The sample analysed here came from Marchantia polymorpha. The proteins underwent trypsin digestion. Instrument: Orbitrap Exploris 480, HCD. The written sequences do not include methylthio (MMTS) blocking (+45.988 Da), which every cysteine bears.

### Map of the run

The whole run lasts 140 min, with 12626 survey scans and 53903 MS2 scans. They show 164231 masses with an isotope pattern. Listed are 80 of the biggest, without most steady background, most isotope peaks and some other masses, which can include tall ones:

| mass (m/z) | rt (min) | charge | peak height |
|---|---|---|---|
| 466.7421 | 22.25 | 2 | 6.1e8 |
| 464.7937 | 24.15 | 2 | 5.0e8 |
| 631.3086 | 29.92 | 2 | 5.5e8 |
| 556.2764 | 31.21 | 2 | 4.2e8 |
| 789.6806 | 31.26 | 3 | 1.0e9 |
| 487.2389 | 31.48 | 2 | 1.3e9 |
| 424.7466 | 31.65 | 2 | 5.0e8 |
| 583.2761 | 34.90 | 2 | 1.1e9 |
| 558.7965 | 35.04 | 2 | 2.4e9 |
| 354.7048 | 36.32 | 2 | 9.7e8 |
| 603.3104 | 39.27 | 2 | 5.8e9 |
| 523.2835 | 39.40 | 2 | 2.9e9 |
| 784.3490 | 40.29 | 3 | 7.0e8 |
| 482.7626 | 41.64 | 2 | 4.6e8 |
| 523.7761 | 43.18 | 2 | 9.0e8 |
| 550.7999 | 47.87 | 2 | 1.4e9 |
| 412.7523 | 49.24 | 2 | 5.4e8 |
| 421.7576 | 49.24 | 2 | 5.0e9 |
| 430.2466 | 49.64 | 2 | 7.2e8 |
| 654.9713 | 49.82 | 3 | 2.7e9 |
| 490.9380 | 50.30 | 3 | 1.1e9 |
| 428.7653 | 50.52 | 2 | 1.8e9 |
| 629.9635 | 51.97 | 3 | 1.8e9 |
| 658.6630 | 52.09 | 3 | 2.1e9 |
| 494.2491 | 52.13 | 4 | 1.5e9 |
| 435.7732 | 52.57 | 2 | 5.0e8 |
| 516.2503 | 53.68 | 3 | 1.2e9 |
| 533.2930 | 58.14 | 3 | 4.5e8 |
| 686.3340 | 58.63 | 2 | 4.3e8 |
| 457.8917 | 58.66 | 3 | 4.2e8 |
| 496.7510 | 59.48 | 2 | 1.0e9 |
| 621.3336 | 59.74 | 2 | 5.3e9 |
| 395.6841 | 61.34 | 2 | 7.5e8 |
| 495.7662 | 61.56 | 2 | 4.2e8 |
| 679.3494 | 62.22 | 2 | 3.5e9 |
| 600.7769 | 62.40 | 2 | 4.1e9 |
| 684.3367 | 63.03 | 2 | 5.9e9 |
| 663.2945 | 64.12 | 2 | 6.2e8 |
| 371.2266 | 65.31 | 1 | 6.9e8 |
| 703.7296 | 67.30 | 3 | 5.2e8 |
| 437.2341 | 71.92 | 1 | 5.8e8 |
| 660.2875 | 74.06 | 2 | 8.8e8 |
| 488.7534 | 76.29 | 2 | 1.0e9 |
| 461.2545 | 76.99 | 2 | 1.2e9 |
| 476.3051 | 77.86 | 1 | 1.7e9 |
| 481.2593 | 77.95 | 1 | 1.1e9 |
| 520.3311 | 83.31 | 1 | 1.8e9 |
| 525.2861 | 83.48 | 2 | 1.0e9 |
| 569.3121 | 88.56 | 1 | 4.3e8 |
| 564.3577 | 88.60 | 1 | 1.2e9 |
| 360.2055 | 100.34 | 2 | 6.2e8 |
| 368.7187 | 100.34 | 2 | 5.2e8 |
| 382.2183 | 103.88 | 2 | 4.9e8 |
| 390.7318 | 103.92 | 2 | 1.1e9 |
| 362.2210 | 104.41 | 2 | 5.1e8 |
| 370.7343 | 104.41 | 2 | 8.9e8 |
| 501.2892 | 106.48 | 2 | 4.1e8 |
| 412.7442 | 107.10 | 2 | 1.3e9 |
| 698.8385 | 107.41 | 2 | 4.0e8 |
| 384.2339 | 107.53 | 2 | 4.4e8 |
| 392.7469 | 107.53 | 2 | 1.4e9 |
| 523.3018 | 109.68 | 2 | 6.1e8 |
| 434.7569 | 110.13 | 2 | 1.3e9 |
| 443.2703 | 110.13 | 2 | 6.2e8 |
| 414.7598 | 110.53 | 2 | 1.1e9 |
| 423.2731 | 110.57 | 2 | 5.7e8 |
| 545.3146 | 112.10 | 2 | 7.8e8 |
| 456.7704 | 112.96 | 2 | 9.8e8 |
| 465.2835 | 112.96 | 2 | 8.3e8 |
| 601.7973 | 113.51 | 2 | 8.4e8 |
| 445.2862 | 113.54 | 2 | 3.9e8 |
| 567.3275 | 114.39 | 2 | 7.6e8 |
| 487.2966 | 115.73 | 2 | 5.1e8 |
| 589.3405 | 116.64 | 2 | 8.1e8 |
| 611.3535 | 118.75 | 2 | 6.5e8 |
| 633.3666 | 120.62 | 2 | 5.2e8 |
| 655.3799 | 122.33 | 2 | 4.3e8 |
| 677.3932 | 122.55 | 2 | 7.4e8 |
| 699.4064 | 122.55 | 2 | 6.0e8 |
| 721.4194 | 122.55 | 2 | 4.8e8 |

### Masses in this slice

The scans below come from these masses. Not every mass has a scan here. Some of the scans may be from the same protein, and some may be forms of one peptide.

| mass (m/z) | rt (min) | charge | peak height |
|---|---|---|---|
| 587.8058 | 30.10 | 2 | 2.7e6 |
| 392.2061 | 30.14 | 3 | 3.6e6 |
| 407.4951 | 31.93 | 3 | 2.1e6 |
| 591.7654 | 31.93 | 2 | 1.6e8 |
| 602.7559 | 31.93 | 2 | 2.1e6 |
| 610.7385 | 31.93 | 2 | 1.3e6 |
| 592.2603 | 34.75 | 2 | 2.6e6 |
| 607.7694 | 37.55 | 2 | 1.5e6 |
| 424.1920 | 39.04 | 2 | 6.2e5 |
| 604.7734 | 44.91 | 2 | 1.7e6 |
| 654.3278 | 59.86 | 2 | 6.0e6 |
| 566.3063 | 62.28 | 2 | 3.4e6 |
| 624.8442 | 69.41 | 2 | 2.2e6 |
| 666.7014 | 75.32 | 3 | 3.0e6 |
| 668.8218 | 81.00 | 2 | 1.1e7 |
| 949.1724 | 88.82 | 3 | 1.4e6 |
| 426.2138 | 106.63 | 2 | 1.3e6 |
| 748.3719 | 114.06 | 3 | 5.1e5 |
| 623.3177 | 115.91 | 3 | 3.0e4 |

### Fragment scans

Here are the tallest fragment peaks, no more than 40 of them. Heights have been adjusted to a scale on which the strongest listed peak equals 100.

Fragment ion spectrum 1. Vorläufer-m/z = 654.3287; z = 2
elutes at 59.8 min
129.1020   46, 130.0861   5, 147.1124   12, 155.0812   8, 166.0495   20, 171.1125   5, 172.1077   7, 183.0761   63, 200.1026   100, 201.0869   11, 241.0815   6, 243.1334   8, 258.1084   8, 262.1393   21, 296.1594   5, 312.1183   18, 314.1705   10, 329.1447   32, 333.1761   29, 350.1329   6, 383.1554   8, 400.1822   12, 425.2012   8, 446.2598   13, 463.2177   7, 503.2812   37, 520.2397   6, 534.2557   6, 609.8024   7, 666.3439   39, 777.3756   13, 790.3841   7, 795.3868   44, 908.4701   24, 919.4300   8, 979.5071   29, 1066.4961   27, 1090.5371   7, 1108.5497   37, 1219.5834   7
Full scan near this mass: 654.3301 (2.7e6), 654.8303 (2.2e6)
Putative peptide: AQEAIEYGLADK
Chance of being right: 0.99
Other contenders: nothing close
Protein: ATP-dependent Clp protease proteolytic subunit (AXG93_4735s1030, A0A176WNJ4)
Fragment annotation: 147.1124 is y1, 262.1393 is y2, 333.1761 is y3, 446.2598 is y4, 503.2812 is y5, 666.3439 is y6, 795.3868 is y7, 908.4701 is y8, 979.5071 is y9, 1108.5497 is y10, 200.1026 is b2, 329.1447 is b3, 400.1822 is b4, 129.1020 is y1-H2O, 130.0861 is y1-NH3, 777.3756 is y7-H2O, 1090.5371 is y10-H2O, 1219.5834 is y11-NH3, 609.8024 is y11-H2O(2+), 183.0761 is b2-NH3, 312.1183 is b3-NH3, 383.1554 is b4-NH3, 172.1077 is a2, 171.1125 is int(GL), 201.0869 is int(EA), 243.1334 is int(IE), 258.1084 is int(QE), 296.1594 is int(EAI-H2O), 314.1705 is int(EAI), 350.1329 is int(EYG), 463.2177 is int(IEYG)

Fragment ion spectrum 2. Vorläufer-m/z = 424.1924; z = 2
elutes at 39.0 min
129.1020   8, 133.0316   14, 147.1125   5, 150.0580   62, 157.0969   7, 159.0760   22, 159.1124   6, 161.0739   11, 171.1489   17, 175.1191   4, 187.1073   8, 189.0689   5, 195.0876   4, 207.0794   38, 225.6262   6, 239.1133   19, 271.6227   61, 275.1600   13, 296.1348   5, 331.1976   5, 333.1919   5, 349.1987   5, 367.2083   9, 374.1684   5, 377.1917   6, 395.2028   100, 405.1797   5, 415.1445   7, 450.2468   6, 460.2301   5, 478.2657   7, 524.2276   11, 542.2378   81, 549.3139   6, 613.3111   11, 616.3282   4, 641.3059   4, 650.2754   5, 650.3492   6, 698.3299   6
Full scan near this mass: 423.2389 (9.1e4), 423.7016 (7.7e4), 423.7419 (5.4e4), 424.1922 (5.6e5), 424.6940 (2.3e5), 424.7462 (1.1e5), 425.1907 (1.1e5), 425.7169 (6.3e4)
Putative peptide: HTGVM(+15.99)VGM
Chance of being right: 0.99
Other contenders: nothing close
Protein: Actin (AXG93_763s1220, A0A176WPP5)
Fragment annotation: 150.0580 is y1, 207.0794 is y2, 239.1133 is b2, 296.1348 is b3, 395.2028 is b4, 542.2378 is b5, 271.6227 is b5(2+), 641.3059 is b6, 698.3299 is b7, 189.0689 is y2-H2O, 377.1917 is b4-H2O, 524.2276 is b5-H2O, 367.2083 is a4, 613.3111 is a6, 129.1020 is int(GV-CO), 157.0969 is int(GV), 159.0760 is int(TG), 405.1797 is int(TGVM(+15.99))

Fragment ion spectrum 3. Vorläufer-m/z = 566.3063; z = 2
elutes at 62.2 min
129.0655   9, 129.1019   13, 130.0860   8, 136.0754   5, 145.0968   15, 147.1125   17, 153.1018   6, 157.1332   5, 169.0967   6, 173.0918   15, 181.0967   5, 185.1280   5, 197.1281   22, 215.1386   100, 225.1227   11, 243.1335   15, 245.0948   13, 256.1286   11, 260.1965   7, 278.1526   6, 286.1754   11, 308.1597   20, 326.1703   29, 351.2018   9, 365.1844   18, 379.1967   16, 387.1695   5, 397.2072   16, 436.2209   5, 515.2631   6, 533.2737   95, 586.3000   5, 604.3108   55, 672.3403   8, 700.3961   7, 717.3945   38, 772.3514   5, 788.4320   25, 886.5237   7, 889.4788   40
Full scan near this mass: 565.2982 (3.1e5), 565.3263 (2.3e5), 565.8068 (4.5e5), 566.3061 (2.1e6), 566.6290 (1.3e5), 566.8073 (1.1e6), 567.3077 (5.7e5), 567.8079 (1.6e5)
Putative peptide: EITALAPASMK
Chance of being right: 0.99
Other contenders: nothing close
Protein: a variant or close relative of Actin (AXG93_763s1220, A0A176WPP5)
Fragment annotation: 147.1125 is y1, 278.1526 is y2, 365.1844 is y3, 436.2209 is y4, 533.2737 is y5, 604.3108 is y6, 717.3945 is y7, 788.4320 is y8, 889.4788 is y9, 243.1335 is b2, 129.1019 is y1-H2O, 130.0860 is y1-NH3, 515.2631 is y5-H2O, 586.3000 is y6-H2O, 225.1227 is b2-H2O, 326.1703 is b3-H2O, 397.2072 is b4-H2O, 215.1386 is a2, 145.0968 is int(TA-CO), 157.1332 is int(AL-CO), 169.0967 is int(AP), 173.0918 is int(TA), 185.1280 is int(AL), 256.1286 is int(PAS), 286.1754 is int(ITA), 387.1695 is int(PASM)

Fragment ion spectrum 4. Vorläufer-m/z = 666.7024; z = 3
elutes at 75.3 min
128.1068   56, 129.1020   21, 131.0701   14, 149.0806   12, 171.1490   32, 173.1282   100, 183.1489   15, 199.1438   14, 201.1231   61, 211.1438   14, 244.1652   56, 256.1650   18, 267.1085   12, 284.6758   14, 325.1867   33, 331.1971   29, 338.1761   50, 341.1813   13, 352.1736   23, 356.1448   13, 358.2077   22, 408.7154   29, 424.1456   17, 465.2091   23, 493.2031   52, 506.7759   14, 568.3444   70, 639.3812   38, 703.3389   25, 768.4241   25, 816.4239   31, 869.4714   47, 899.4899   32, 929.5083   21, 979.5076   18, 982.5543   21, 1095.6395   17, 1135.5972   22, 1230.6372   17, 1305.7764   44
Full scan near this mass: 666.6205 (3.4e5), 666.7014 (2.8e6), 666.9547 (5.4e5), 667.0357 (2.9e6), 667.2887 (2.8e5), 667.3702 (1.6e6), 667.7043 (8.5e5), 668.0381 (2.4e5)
Putative peptide: VTPEEHPILLTEAPLNPK
Chance of being right: 0.99
Other contenders: nothing close
Protein: a variant or close relative of Actin (AXG93_763s1220, A0A176WPP5)
Fragment annotation: 244.1652 is y2, 358.2077 is y3, 568.3444 is y5, 284.6758 is y5(2+), 639.3812 is y6, 768.4241 is y7, 869.4714 is y8, 982.5543 is y9, 1095.6395 is y10, 1305.7764 is y12, 899.4899 is y16(2+), 201.1231 is b2, 129.1020 is y1-H2O, 341.1813 is y3-NH3, 173.1282 is a2, 183.1489 is int(PI-CO), 211.1438 is int(PI), 267.1085 is int(EH), 325.1867 is int(PLN), 356.1448 is int(PEE), 493.2031 is int(PEEH), 703.3389 is int(PEEHPI)
Likely also present: VVGVALDYSVPSK, 2+, precursor 667.37. Ions: 199.1438 is b2, 256.1650 is b3, 331.1971 is y3, 979.5076 is y9, 1135.5972 is y11

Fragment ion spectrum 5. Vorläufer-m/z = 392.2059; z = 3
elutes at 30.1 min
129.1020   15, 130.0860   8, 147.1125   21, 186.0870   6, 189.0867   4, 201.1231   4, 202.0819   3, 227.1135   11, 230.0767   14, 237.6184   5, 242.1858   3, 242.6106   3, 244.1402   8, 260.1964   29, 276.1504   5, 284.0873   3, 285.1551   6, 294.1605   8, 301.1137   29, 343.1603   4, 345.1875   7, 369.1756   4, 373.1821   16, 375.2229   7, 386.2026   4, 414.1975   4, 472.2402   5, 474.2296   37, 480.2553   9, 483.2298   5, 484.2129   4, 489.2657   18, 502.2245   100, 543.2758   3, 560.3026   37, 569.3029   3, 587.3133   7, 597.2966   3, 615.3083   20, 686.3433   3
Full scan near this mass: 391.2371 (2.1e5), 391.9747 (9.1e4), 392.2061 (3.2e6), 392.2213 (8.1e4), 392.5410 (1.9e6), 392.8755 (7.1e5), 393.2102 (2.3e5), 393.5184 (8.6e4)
Putative peptide: SREEIANDIK
Chance of being right: 0.99
Other contenders: nothing close
Protein: ATP-dependent Clp protease proteolytic subunit (AXG93_4735s1030, A0A176WNJ4)
Fragment annotation: 147.1125 is y1, 260.1964 is y2, 375.2229 is y3, 489.2657 is y4, 560.3026 is y5, 244.1402 is b2, 373.1821 is b3, 502.2245 is b4, 615.3083 is b5, 686.3433 is b6, 129.1020 is y1-H2O, 130.0860 is y1-NH3, 242.1858 is y2-H2O, 472.2402 is y4-NH3, 543.2758 is y5-NH3, 227.1135 is b2-NH3, 484.2129 is b4-H2O, 242.6106 is b4-H2O(2+), 597.2966 is b5-H2O, 345.1875 is a3, 474.2296 is a4, 587.3133 is a5, 386.2026 is p-H2O(3+), 186.0870 is int(AN), 202.0819 is int(ND-CO), 230.0767 is int(ND), 301.1137 is int(AND), 343.1603 is int(NDI), 414.1975 is int(IAND)

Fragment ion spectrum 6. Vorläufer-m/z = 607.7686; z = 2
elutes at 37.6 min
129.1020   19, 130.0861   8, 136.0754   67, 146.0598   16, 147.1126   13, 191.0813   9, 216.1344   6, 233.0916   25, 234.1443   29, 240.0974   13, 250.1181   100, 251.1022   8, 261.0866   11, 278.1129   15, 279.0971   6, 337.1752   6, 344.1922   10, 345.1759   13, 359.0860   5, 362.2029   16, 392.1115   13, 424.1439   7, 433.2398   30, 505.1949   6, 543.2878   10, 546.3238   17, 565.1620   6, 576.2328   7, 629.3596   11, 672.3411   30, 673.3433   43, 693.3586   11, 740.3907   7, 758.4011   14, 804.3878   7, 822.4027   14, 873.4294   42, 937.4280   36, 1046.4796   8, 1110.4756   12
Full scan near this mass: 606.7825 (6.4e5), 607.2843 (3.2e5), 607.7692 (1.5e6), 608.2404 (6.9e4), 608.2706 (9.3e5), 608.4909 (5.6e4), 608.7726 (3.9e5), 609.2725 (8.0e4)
Putative peptide: NYDEM(+15.99)LAQSK
Chance of being right: 0.99
Other contenders: nothing close
Protein: ATP-dependent Clp protease proteolytic subunit (AXG93_4735s1030, A0A176WNJ4)
Fragment annotation: 147.1126 is y1, 234.1443 is y2, 362.2029 is y3, 433.2398 is y4, 546.3238 is y5, 693.3586 is y6, 822.4027 is y7, 937.4280 is y8, 278.1129 is b2, 129.1020 is y1-H2O, 130.0861 is y1-NH3, 216.1344 is y2-H2O, 344.1922 is y3-H2O, 345.1759 is y3-NH3, 629.3596 is y6-CH4SO, 758.4011 is y7-CH4SO, 804.3878 is y7-H2O, 873.4294 is y8-CH4SO, 261.0866 is b2-NH3, 250.1181 is a2, 251.1022 is int(YD-CO), 279.0971 is int(YD), 392.1115 is int(DEM(+15.99)), 505.1949 is int(DEM(+15.99)L), 136.0754 is Imm-Y

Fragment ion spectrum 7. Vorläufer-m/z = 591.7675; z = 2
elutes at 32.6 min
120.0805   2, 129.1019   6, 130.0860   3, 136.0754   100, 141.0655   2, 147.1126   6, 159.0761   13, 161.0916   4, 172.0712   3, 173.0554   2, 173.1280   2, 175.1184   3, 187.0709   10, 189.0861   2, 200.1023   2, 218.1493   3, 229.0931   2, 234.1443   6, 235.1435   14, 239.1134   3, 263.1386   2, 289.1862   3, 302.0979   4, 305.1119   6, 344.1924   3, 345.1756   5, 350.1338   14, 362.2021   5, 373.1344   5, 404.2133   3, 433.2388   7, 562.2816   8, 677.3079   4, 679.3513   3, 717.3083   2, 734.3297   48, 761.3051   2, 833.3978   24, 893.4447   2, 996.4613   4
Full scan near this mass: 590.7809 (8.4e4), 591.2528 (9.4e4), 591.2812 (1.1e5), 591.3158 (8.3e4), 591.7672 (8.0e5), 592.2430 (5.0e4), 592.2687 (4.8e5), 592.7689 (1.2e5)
Putative peptide: DAYVGDEAQSK
Chance of being right: 0.99
Other contenders: nothing close
Protein: Actin (AXG93_763s1220, A0A176WPP5)
Fragment annotation: 147.1126 is y1, 234.1443 is y2, 362.2021 is y3, 433.2388 is y4, 562.2816 is y5, 677.3079 is y6, 734.3297 is y7, 833.3978 is y8, 996.4613 is y9, 187.0709 is b2, 350.1338 is b3, 129.1019 is y1-H2O, 130.0860 is y1-NH3, 344.1924 is y3-H2O, 345.1756 is y3-NH3, 717.3083 is y7-NH3, 159.0761 is a2, 173.0554 is int(GD), 200.1023 is int(AQ), 235.1435 is int(YV-CO), 263.1386 is int(YV), 302.0979 is int(GDE), 373.1344 is int(GDEA), 136.0754 is Imm-Y

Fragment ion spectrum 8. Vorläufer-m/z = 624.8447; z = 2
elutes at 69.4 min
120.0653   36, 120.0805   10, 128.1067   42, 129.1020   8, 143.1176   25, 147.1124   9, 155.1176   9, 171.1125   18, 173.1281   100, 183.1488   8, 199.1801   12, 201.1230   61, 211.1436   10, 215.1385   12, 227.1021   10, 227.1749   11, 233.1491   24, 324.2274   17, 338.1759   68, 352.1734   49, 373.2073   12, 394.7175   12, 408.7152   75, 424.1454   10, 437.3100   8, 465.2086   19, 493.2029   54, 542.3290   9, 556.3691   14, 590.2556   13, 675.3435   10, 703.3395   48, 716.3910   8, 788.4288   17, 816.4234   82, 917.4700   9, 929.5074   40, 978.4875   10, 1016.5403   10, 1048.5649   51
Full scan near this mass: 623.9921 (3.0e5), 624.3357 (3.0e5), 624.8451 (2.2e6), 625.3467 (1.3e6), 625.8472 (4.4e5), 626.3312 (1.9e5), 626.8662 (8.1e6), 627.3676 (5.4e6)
Relative to scan 4, the neutral mass is about 749.41 Da lighter. Recurring here: that scan's b2. Shifted by that mass: that scan's y8 to 120.0653 (y1 here), y9 to 233.1491 (y2 here), y12 to 556.3691 (y5 here).
Putative peptide: VTPEEHPILLT
Chance of being right: 0.60
Other contenders: nothing close
Protein: a variant or close relative of Actin (AXG93_763s1220, A0A176WPP5), if the peptide is right
Fragment annotation: 120.0653 is y1, 233.1491 is y2, 556.3691 is y5, 1048.5649 is y9, 201.1230 is b2, 1016.5403 is b9, 215.1385 is y2-H2O, 173.1281 is a2, 324.2274 is int(PIL), 437.3100 is int(PILL), 493.2029 is int(PEEH), 590.2556 is int(PEEHP), 703.3395 is int(PEEHPI)

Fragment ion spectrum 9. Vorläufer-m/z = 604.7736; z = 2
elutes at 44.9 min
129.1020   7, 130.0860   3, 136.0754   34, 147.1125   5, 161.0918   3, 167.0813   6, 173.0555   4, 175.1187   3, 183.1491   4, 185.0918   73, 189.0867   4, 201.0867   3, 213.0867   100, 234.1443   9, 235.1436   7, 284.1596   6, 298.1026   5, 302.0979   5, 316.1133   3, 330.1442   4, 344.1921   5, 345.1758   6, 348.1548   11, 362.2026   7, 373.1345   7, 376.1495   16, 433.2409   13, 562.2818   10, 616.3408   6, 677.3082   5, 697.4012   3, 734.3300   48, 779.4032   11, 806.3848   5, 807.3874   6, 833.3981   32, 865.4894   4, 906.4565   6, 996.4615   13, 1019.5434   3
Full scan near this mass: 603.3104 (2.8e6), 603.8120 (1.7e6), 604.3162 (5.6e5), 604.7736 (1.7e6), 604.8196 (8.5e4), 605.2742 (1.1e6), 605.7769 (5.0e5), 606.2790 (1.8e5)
Against scan 7, the neutral mass is about 26.01 Da heavier. Recurring here: that scan's y2, y3, y4, y5, y6, y7, y8 and y9. Shifted by that mass: that scan's b2 to 213.0867, b3 to 376.1495.
Putative peptide: (+26.02)-DAYVGDEAQSK
Chance of being right: 0.85
Other contenders: nothing close
Protein: Actin (AXG93_763s1220, A0A176WPP5)
Fragment annotation: 147.1125 is y1, 234.1443 is y2, 362.2026 is y3, 433.2409 is y4, 562.2818 is y5, 677.3082 is y6, 734.3300 is y7, 833.3981 is y8, 996.4615 is y9, 213.0867 is b2, 376.1495 is b3, 129.1020 is y1-H2O, 130.0860 is y1-NH3, 344.1921 is y3-H2O, 345.1758 is y3-NH3, 185.0918 is a2, 348.1548 is a3, 173.0555 is int(GD), 201.0867 is int(EA), 298.1026 is int(DEA-H2O), 302.0979 is int(GDE), 316.1133 is int(DEA), 373.1345 is int(GDEA), 136.0754 is Imm-Y

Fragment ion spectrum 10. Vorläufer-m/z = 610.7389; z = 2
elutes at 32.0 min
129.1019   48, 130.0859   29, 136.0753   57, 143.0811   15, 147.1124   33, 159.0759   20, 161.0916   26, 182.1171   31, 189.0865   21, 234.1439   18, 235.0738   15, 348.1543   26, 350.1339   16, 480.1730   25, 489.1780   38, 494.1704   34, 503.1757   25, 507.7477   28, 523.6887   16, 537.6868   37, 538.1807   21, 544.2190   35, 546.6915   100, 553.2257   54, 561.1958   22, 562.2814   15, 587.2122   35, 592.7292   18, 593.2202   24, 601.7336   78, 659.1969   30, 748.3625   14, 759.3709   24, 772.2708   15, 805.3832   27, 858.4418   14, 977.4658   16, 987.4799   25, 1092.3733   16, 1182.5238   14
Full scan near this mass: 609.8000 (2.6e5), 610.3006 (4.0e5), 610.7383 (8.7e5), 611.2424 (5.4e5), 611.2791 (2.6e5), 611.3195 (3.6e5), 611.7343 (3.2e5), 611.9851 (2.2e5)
Against scan 7, this peptide measures about 37.94 Da heavier. The peaks in common include that scan's b3, y1, y2 and y5. Moved by the same mass: scan 7's y7 to 772.2708.
Putative peptide: DAYVGDEAQSK with a calcium ion in place of two protons (+37.947 Da) (unlocalised)
Chance of being right: 0.90
Other contenders: nothing close
Protein: Actin (AXG93_763s1220, A0A176WPP5)
Fragment annotation: 147.1124 is y1, 234.1439 is y2, 562.2814 is y5, 772.2708 is y7, 553.2257 is y10(2+), 350.1339 is b3, 659.1969 is b6, 129.1019 is y1-H2O, 130.0859 is y1-NH3, 544.2190 is y10-H2O(2+), 159.0759 is a2, 601.7336 is p-H2O(2+), 136.0753 is Imm-Y

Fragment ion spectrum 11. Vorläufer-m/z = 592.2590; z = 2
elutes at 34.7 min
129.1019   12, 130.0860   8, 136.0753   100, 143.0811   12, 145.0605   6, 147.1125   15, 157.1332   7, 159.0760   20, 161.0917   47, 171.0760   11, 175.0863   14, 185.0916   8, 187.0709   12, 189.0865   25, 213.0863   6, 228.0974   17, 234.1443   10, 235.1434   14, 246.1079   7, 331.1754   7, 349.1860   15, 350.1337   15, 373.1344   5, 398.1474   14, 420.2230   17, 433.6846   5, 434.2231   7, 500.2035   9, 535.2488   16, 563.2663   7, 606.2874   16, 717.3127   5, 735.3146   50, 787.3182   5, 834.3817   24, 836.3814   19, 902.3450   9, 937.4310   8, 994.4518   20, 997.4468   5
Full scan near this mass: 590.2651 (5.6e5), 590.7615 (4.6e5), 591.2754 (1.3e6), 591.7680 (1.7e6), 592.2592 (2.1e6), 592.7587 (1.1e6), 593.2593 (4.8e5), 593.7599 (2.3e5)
Relative to scan 7, the neutral mass is about 0.98 Da heavier. Recurring here: scan 7's b2, b3, y1 and y2. Shifted by that mass: scan 7's y4 to 434.2231, y5 to 563.2663, y7 to 735.3146, y8 to 834.3817, y9 to 997.4468.
Putative peptide: DAYVGDEAQ(+0.98)SK
Chance of being right: 0.98
Other contenders: nothing close
Protein: Actin (AXG93_763s1220, A0A176WPP5)
Fragment annotation: 147.1125 is y1, 234.1443 is y2, 434.2231 is y4, 563.2663 is y5, 735.3146 is y7, 834.3817 is y8, 997.4468 is y9, 187.0709 is b2, 350.1337 is b3, 129.1019 is y1-H2O, 130.0860 is y1-NH3, 159.0760 is a2, 373.1344 is int(GDEA), 136.0753 is Imm-Y

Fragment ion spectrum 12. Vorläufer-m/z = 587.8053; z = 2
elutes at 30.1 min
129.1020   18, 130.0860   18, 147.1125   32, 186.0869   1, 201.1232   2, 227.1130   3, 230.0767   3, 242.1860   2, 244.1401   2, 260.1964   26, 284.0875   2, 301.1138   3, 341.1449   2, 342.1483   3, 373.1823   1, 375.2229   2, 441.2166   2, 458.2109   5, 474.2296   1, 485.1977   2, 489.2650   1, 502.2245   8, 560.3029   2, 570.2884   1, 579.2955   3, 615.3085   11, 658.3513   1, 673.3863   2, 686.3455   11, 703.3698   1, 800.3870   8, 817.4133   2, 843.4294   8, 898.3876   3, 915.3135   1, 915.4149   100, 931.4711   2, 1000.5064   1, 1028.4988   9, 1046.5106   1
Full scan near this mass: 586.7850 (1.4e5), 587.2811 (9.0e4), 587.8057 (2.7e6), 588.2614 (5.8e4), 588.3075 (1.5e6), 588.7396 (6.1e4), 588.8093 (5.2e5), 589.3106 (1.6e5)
Same neutral mass as scan 5, in a different charge state and at about the same time. Shared peaks include that scan's b4, b5, b6, y1, y2, y3, y4 and y5.
Putative peptide: SREEIANDIK
Chance of being right: 0.99
Other contenders: nothing close
Protein: ATP-dependent Clp protease proteolytic subunit (AXG93_4735s1030, A0A176WNJ4)
Fragment annotation: 147.1125 is y1, 260.1964 is y2, 375.2229 is y3, 489.2650 is y4, 560.3029 is y5, 673.3863 is y6, 931.4711 is y8, 244.1401 is b2, 373.1823 is b3, 502.2245 is b4, 615.3085 is b5, 686.3455 is b6, 800.3870 is b7, 915.4149 is b8, 458.2109 is b8(2+), 1028.4988 is b9, 129.1020 is y1-H2O, 130.0860 is y1-NH3, 242.1860 is y2-H2O, 227.1130 is b2-NH3, 485.1977 is b4-NH3, 898.3876 is b8-NH3, 474.2296 is a4, 658.3513 is a6, 1000.5064 is a9, 579.2955 is p-NH3(2+), 186.0869 is int(AN), 230.0767 is int(ND), 301.1138 is int(AND)

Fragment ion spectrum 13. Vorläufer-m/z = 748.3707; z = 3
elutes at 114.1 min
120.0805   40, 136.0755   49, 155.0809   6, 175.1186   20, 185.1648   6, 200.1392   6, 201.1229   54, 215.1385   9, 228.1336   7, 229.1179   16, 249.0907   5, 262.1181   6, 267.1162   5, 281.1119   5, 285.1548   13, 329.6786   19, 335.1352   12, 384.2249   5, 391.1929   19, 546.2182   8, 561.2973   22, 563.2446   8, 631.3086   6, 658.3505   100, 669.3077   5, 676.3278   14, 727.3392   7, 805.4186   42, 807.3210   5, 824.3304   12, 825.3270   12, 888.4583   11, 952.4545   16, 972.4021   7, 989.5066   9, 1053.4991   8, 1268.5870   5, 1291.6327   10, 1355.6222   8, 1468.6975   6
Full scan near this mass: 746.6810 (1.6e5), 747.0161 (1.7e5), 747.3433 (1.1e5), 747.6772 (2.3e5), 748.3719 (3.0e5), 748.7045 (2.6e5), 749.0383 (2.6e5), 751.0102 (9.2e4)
Putative peptide: DLYGNIVLSGGTTM(+15.99)FPGISER
Chance of being right: 0.99
Other contenders: nothing close
Protein: a variant or close relative of Actin (AXG93_763s1220, A0A176WPP5)
Fragment annotation: 175.1186 is y1, 391.1929 is y3, 561.2973 is y5, 658.3505 is y6, 329.6786 is y6(2+), 805.4186 is y7, 952.4545 is y8, 1053.4991 is y9, 1268.5870 is y12, 1355.6222 is y13, 1468.6975 is y14, 229.1179 is b2, 563.2446 is b5, 676.3278 is b6, 888.4583 is y8-CH4SO, 989.5066 is y9-CH4SO, 1291.6327 is y13-CH4SO, 669.3077 is y13-H2O(2+), 546.2182 is b5-NH3, 201.1229 is a2, 155.0809 is int(PG), 200.1392 is int(NI-CO), 228.1336 is int(NI), 249.0907 is int(TM(+15.99)), 285.1548 is int(GNI), 335.1352 is int(YGN), 384.2249 is int(GNIV), 120.0805 is Imm-F, 136.0755 is Imm-Y

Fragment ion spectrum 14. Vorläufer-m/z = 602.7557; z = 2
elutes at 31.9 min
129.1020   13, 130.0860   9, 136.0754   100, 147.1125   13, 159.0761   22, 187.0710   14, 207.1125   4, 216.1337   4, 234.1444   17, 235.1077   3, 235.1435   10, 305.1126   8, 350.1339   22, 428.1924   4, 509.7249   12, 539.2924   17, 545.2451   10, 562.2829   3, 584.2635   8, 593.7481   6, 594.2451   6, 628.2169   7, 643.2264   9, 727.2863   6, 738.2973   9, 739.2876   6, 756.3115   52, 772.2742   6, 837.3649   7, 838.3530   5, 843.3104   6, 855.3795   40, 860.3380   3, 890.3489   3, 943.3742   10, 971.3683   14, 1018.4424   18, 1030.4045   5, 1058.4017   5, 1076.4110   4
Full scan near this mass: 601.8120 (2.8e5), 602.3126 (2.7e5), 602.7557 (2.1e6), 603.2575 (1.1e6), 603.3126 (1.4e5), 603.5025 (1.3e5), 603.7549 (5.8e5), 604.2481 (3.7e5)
Against scan 7, this peptide measures about 21.98 Da heavier. Recurring here: that scan's b2, b3, y1, y2 and y5. Moved by the same mass: that scan's y7 to 756.3115, y8 to 855.3795, y9 to 1018.4424.
Putative peptide: DAYVGDEAQSK with a sodium ion in place of a proton (+21.982 Da) (unlocalised)
Chance of being right: 0.90
Other contenders: nothing close
Protein: Actin (AXG93_763s1220, A0A176WPP5)
Fragment annotation: 147.1125 is y1, 234.1444 is y2, 562.2829 is y5, 756.3115 is y7, 855.3795 is y8, 428.1924 is y8(2+), 1018.4424 is y9, 509.7249 is y9(2+), 545.2451 is y10(2+), 187.0710 is b2, 350.1339 is b3, 643.2264 is b6, 772.2742 is b7, 843.3104 is b8, 971.3683 is b9, 1058.4017 is b10, 129.1020 is y1-H2O, 130.0860 is y1-NH3, 216.1337 is y2-H2O, 738.2973 is y7-H2O, 739.2876 is y7-NH3, 837.3649 is y8-H2O, 838.3530 is y8-NH3, 159.0761 is a2, 943.3742 is a9, 1030.4045 is a10, 593.7481 is p-H2O(2+), 594.2451 is p-NH3(2+), 207.1125 is int(AY-CO), 235.1077 is int(AY), 136.0754 is Imm-Y

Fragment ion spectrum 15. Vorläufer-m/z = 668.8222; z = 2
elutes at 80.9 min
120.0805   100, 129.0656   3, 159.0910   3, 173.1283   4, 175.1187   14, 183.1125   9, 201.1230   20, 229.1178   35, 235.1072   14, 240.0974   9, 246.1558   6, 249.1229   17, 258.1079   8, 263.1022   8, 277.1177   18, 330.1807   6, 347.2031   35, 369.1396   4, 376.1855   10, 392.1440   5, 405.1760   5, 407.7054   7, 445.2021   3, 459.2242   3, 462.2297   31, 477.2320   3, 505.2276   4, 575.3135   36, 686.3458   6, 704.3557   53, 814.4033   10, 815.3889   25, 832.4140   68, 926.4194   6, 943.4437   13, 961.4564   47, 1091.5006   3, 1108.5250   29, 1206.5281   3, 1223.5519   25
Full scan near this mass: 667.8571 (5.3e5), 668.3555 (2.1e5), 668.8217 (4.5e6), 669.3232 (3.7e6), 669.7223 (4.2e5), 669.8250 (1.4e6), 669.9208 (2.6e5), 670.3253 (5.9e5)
Putative peptide: IDFEQELDTAR
Chance of being right: 0.50
Other contenders: LDFEQEIDTAR, probability 0.50
Protein: a variant or close relative of Actin (AXG93_763s1220, A0A176WPP5)
Fragment annotation, assuming the first: 175.1187 is y1, 246.1558 is y2, 347.2031 is y3, 462.2297 is y4, 575.3135 is y5, 704.3557 is y6, 832.4140 is y7, 961.4564 is y8, 1108.5250 is y9, 1223.5519 is y10, 229.1178 is b2, 376.1855 is b3, 505.2276 is b4, 445.2021 is y4-NH3, 686.3458 is y6-H2O, 814.4033 is y7-H2O, 815.3889 is y7-NH3, 407.7054 is y7-H2O(2+), 943.4437 is y8-H2O, 1206.5281 is y10-NH3, 201.1230 is a2, 477.2320 is a4, 235.1072 is int(DF-CO), 240.0974 is int(EQ-H2O), 249.1229 is int(FE-CO), 258.1079 is int(EQ), 263.1022 is int(DF), 277.1177 is int(FE), 392.1440 is int(DFE), 405.1760 is int(FEQ), 120.0805 is Imm-F

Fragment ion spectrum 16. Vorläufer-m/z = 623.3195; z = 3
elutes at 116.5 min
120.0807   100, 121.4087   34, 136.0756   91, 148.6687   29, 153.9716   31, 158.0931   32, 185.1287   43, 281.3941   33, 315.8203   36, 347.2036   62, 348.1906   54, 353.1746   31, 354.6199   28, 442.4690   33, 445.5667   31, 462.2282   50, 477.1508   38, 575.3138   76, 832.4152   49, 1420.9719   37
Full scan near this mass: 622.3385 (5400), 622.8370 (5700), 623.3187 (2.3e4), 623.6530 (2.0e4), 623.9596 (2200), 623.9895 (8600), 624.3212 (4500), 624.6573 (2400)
Putative peptide: LAYIALDFEQEIDTAR
Chance of being right: 0.90
Other contenders: nothing close
Protein: a variant or close relative of Actin (AXG93_763s1220, A0A176WPP5)
Fragment annotation: 347.2036 is y3, 462.2282 is y4, 575.3138 is y5, 832.4152 is y7, 185.1287 is b2, 348.1906 is b3, 158.0931 is y1-NH3, 120.0807 is Imm-F, 136.0756 is Imm-Y

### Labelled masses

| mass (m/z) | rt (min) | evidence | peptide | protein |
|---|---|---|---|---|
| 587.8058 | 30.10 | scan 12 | SREEIANDIK | ATP-dependent Clp protease proteolytic subunit (A0A176WNJ4) |
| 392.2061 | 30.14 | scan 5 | SREEIANDIK | ATP-dependent Clp protease proteolytic subunit (A0A176WNJ4) |
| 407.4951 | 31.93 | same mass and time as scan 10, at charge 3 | DAYVGDEAQSK with a calcium ion in place of two protons (+37.947 Da) (unlocalised) | Actin (A0A176WPP5) |
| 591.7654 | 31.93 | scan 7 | DAYVGDEAQSK | Actin (A0A176WPP5) |
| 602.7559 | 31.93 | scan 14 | DAYVGDEAQSK + a sodium ion in place of a proton (+21.982 Da) (site open) | Actin (A0A176WPP5) |
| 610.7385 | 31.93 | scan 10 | DAYVGDEAQSK with a calcium ion in place of two protons (+37.947 Da) (unlocalised) | Actin (A0A176WPP5) |
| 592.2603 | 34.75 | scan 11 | DAYVGDEAQ(+0.98)SK | Actin (A0A176WPP5) |
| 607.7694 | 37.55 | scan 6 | NYDEM(+15.99)LAQSK | ATP-dependent Clp protease proteolytic subunit (A0A176WNJ4) |
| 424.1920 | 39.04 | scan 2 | HTGVM(+15.99)VGM | Actin (A0A176WPP5) |
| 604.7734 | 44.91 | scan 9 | (+26.02)-DAYVGDEAQSK | Actin (A0A176WPP5) |
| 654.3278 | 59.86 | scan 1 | AQEAIEYGLADK | ATP-dependent Clp protease proteolytic subunit (A0A176WNJ4) |
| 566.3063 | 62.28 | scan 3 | EITALAPASMK | a variant or close relative of Actin (A0A176WPP5) |
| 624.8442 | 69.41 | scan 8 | VTPEEHPILLT (uncertain) | a variant or close relative of Actin (A0A176WPP5), if the peptide is right |
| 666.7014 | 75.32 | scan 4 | VTPEEHPILLTEAPLNPK | a variant or close relative of Actin (A0A176WPP5) |
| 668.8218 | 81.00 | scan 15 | IDFEQELDTAR (I or L uncertain) | a variant or close relative of Actin (A0A176WPP5) |
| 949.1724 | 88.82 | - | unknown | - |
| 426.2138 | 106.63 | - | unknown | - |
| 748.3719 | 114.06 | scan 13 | DLYGNIVLSGGTTM(+15.99)FPGISER | a variant or close relative of Actin (A0A176WPP5) |
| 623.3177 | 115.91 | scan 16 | LAYIALDFEQEIDTAR | a variant or close relative of Actin (A0A176WPP5) |

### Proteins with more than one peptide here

- Scans 1, 5, 6 and 12: 3 peptides of ATP-dependent Clp protease proteolytic subunit (AXG93_4735s1030, A0A176WNJ4). These scans cover residues 333-342, 349-360 and 373-382 of its 401 residues.
- Scans 2, 3, 4, 7, 9, 10, 11, 13, 14, 15 and 16: 7 peptides of Actin (AXG93_763s1220, A0A176WPP5) or of its close relatives. Scan 8 may belong here too.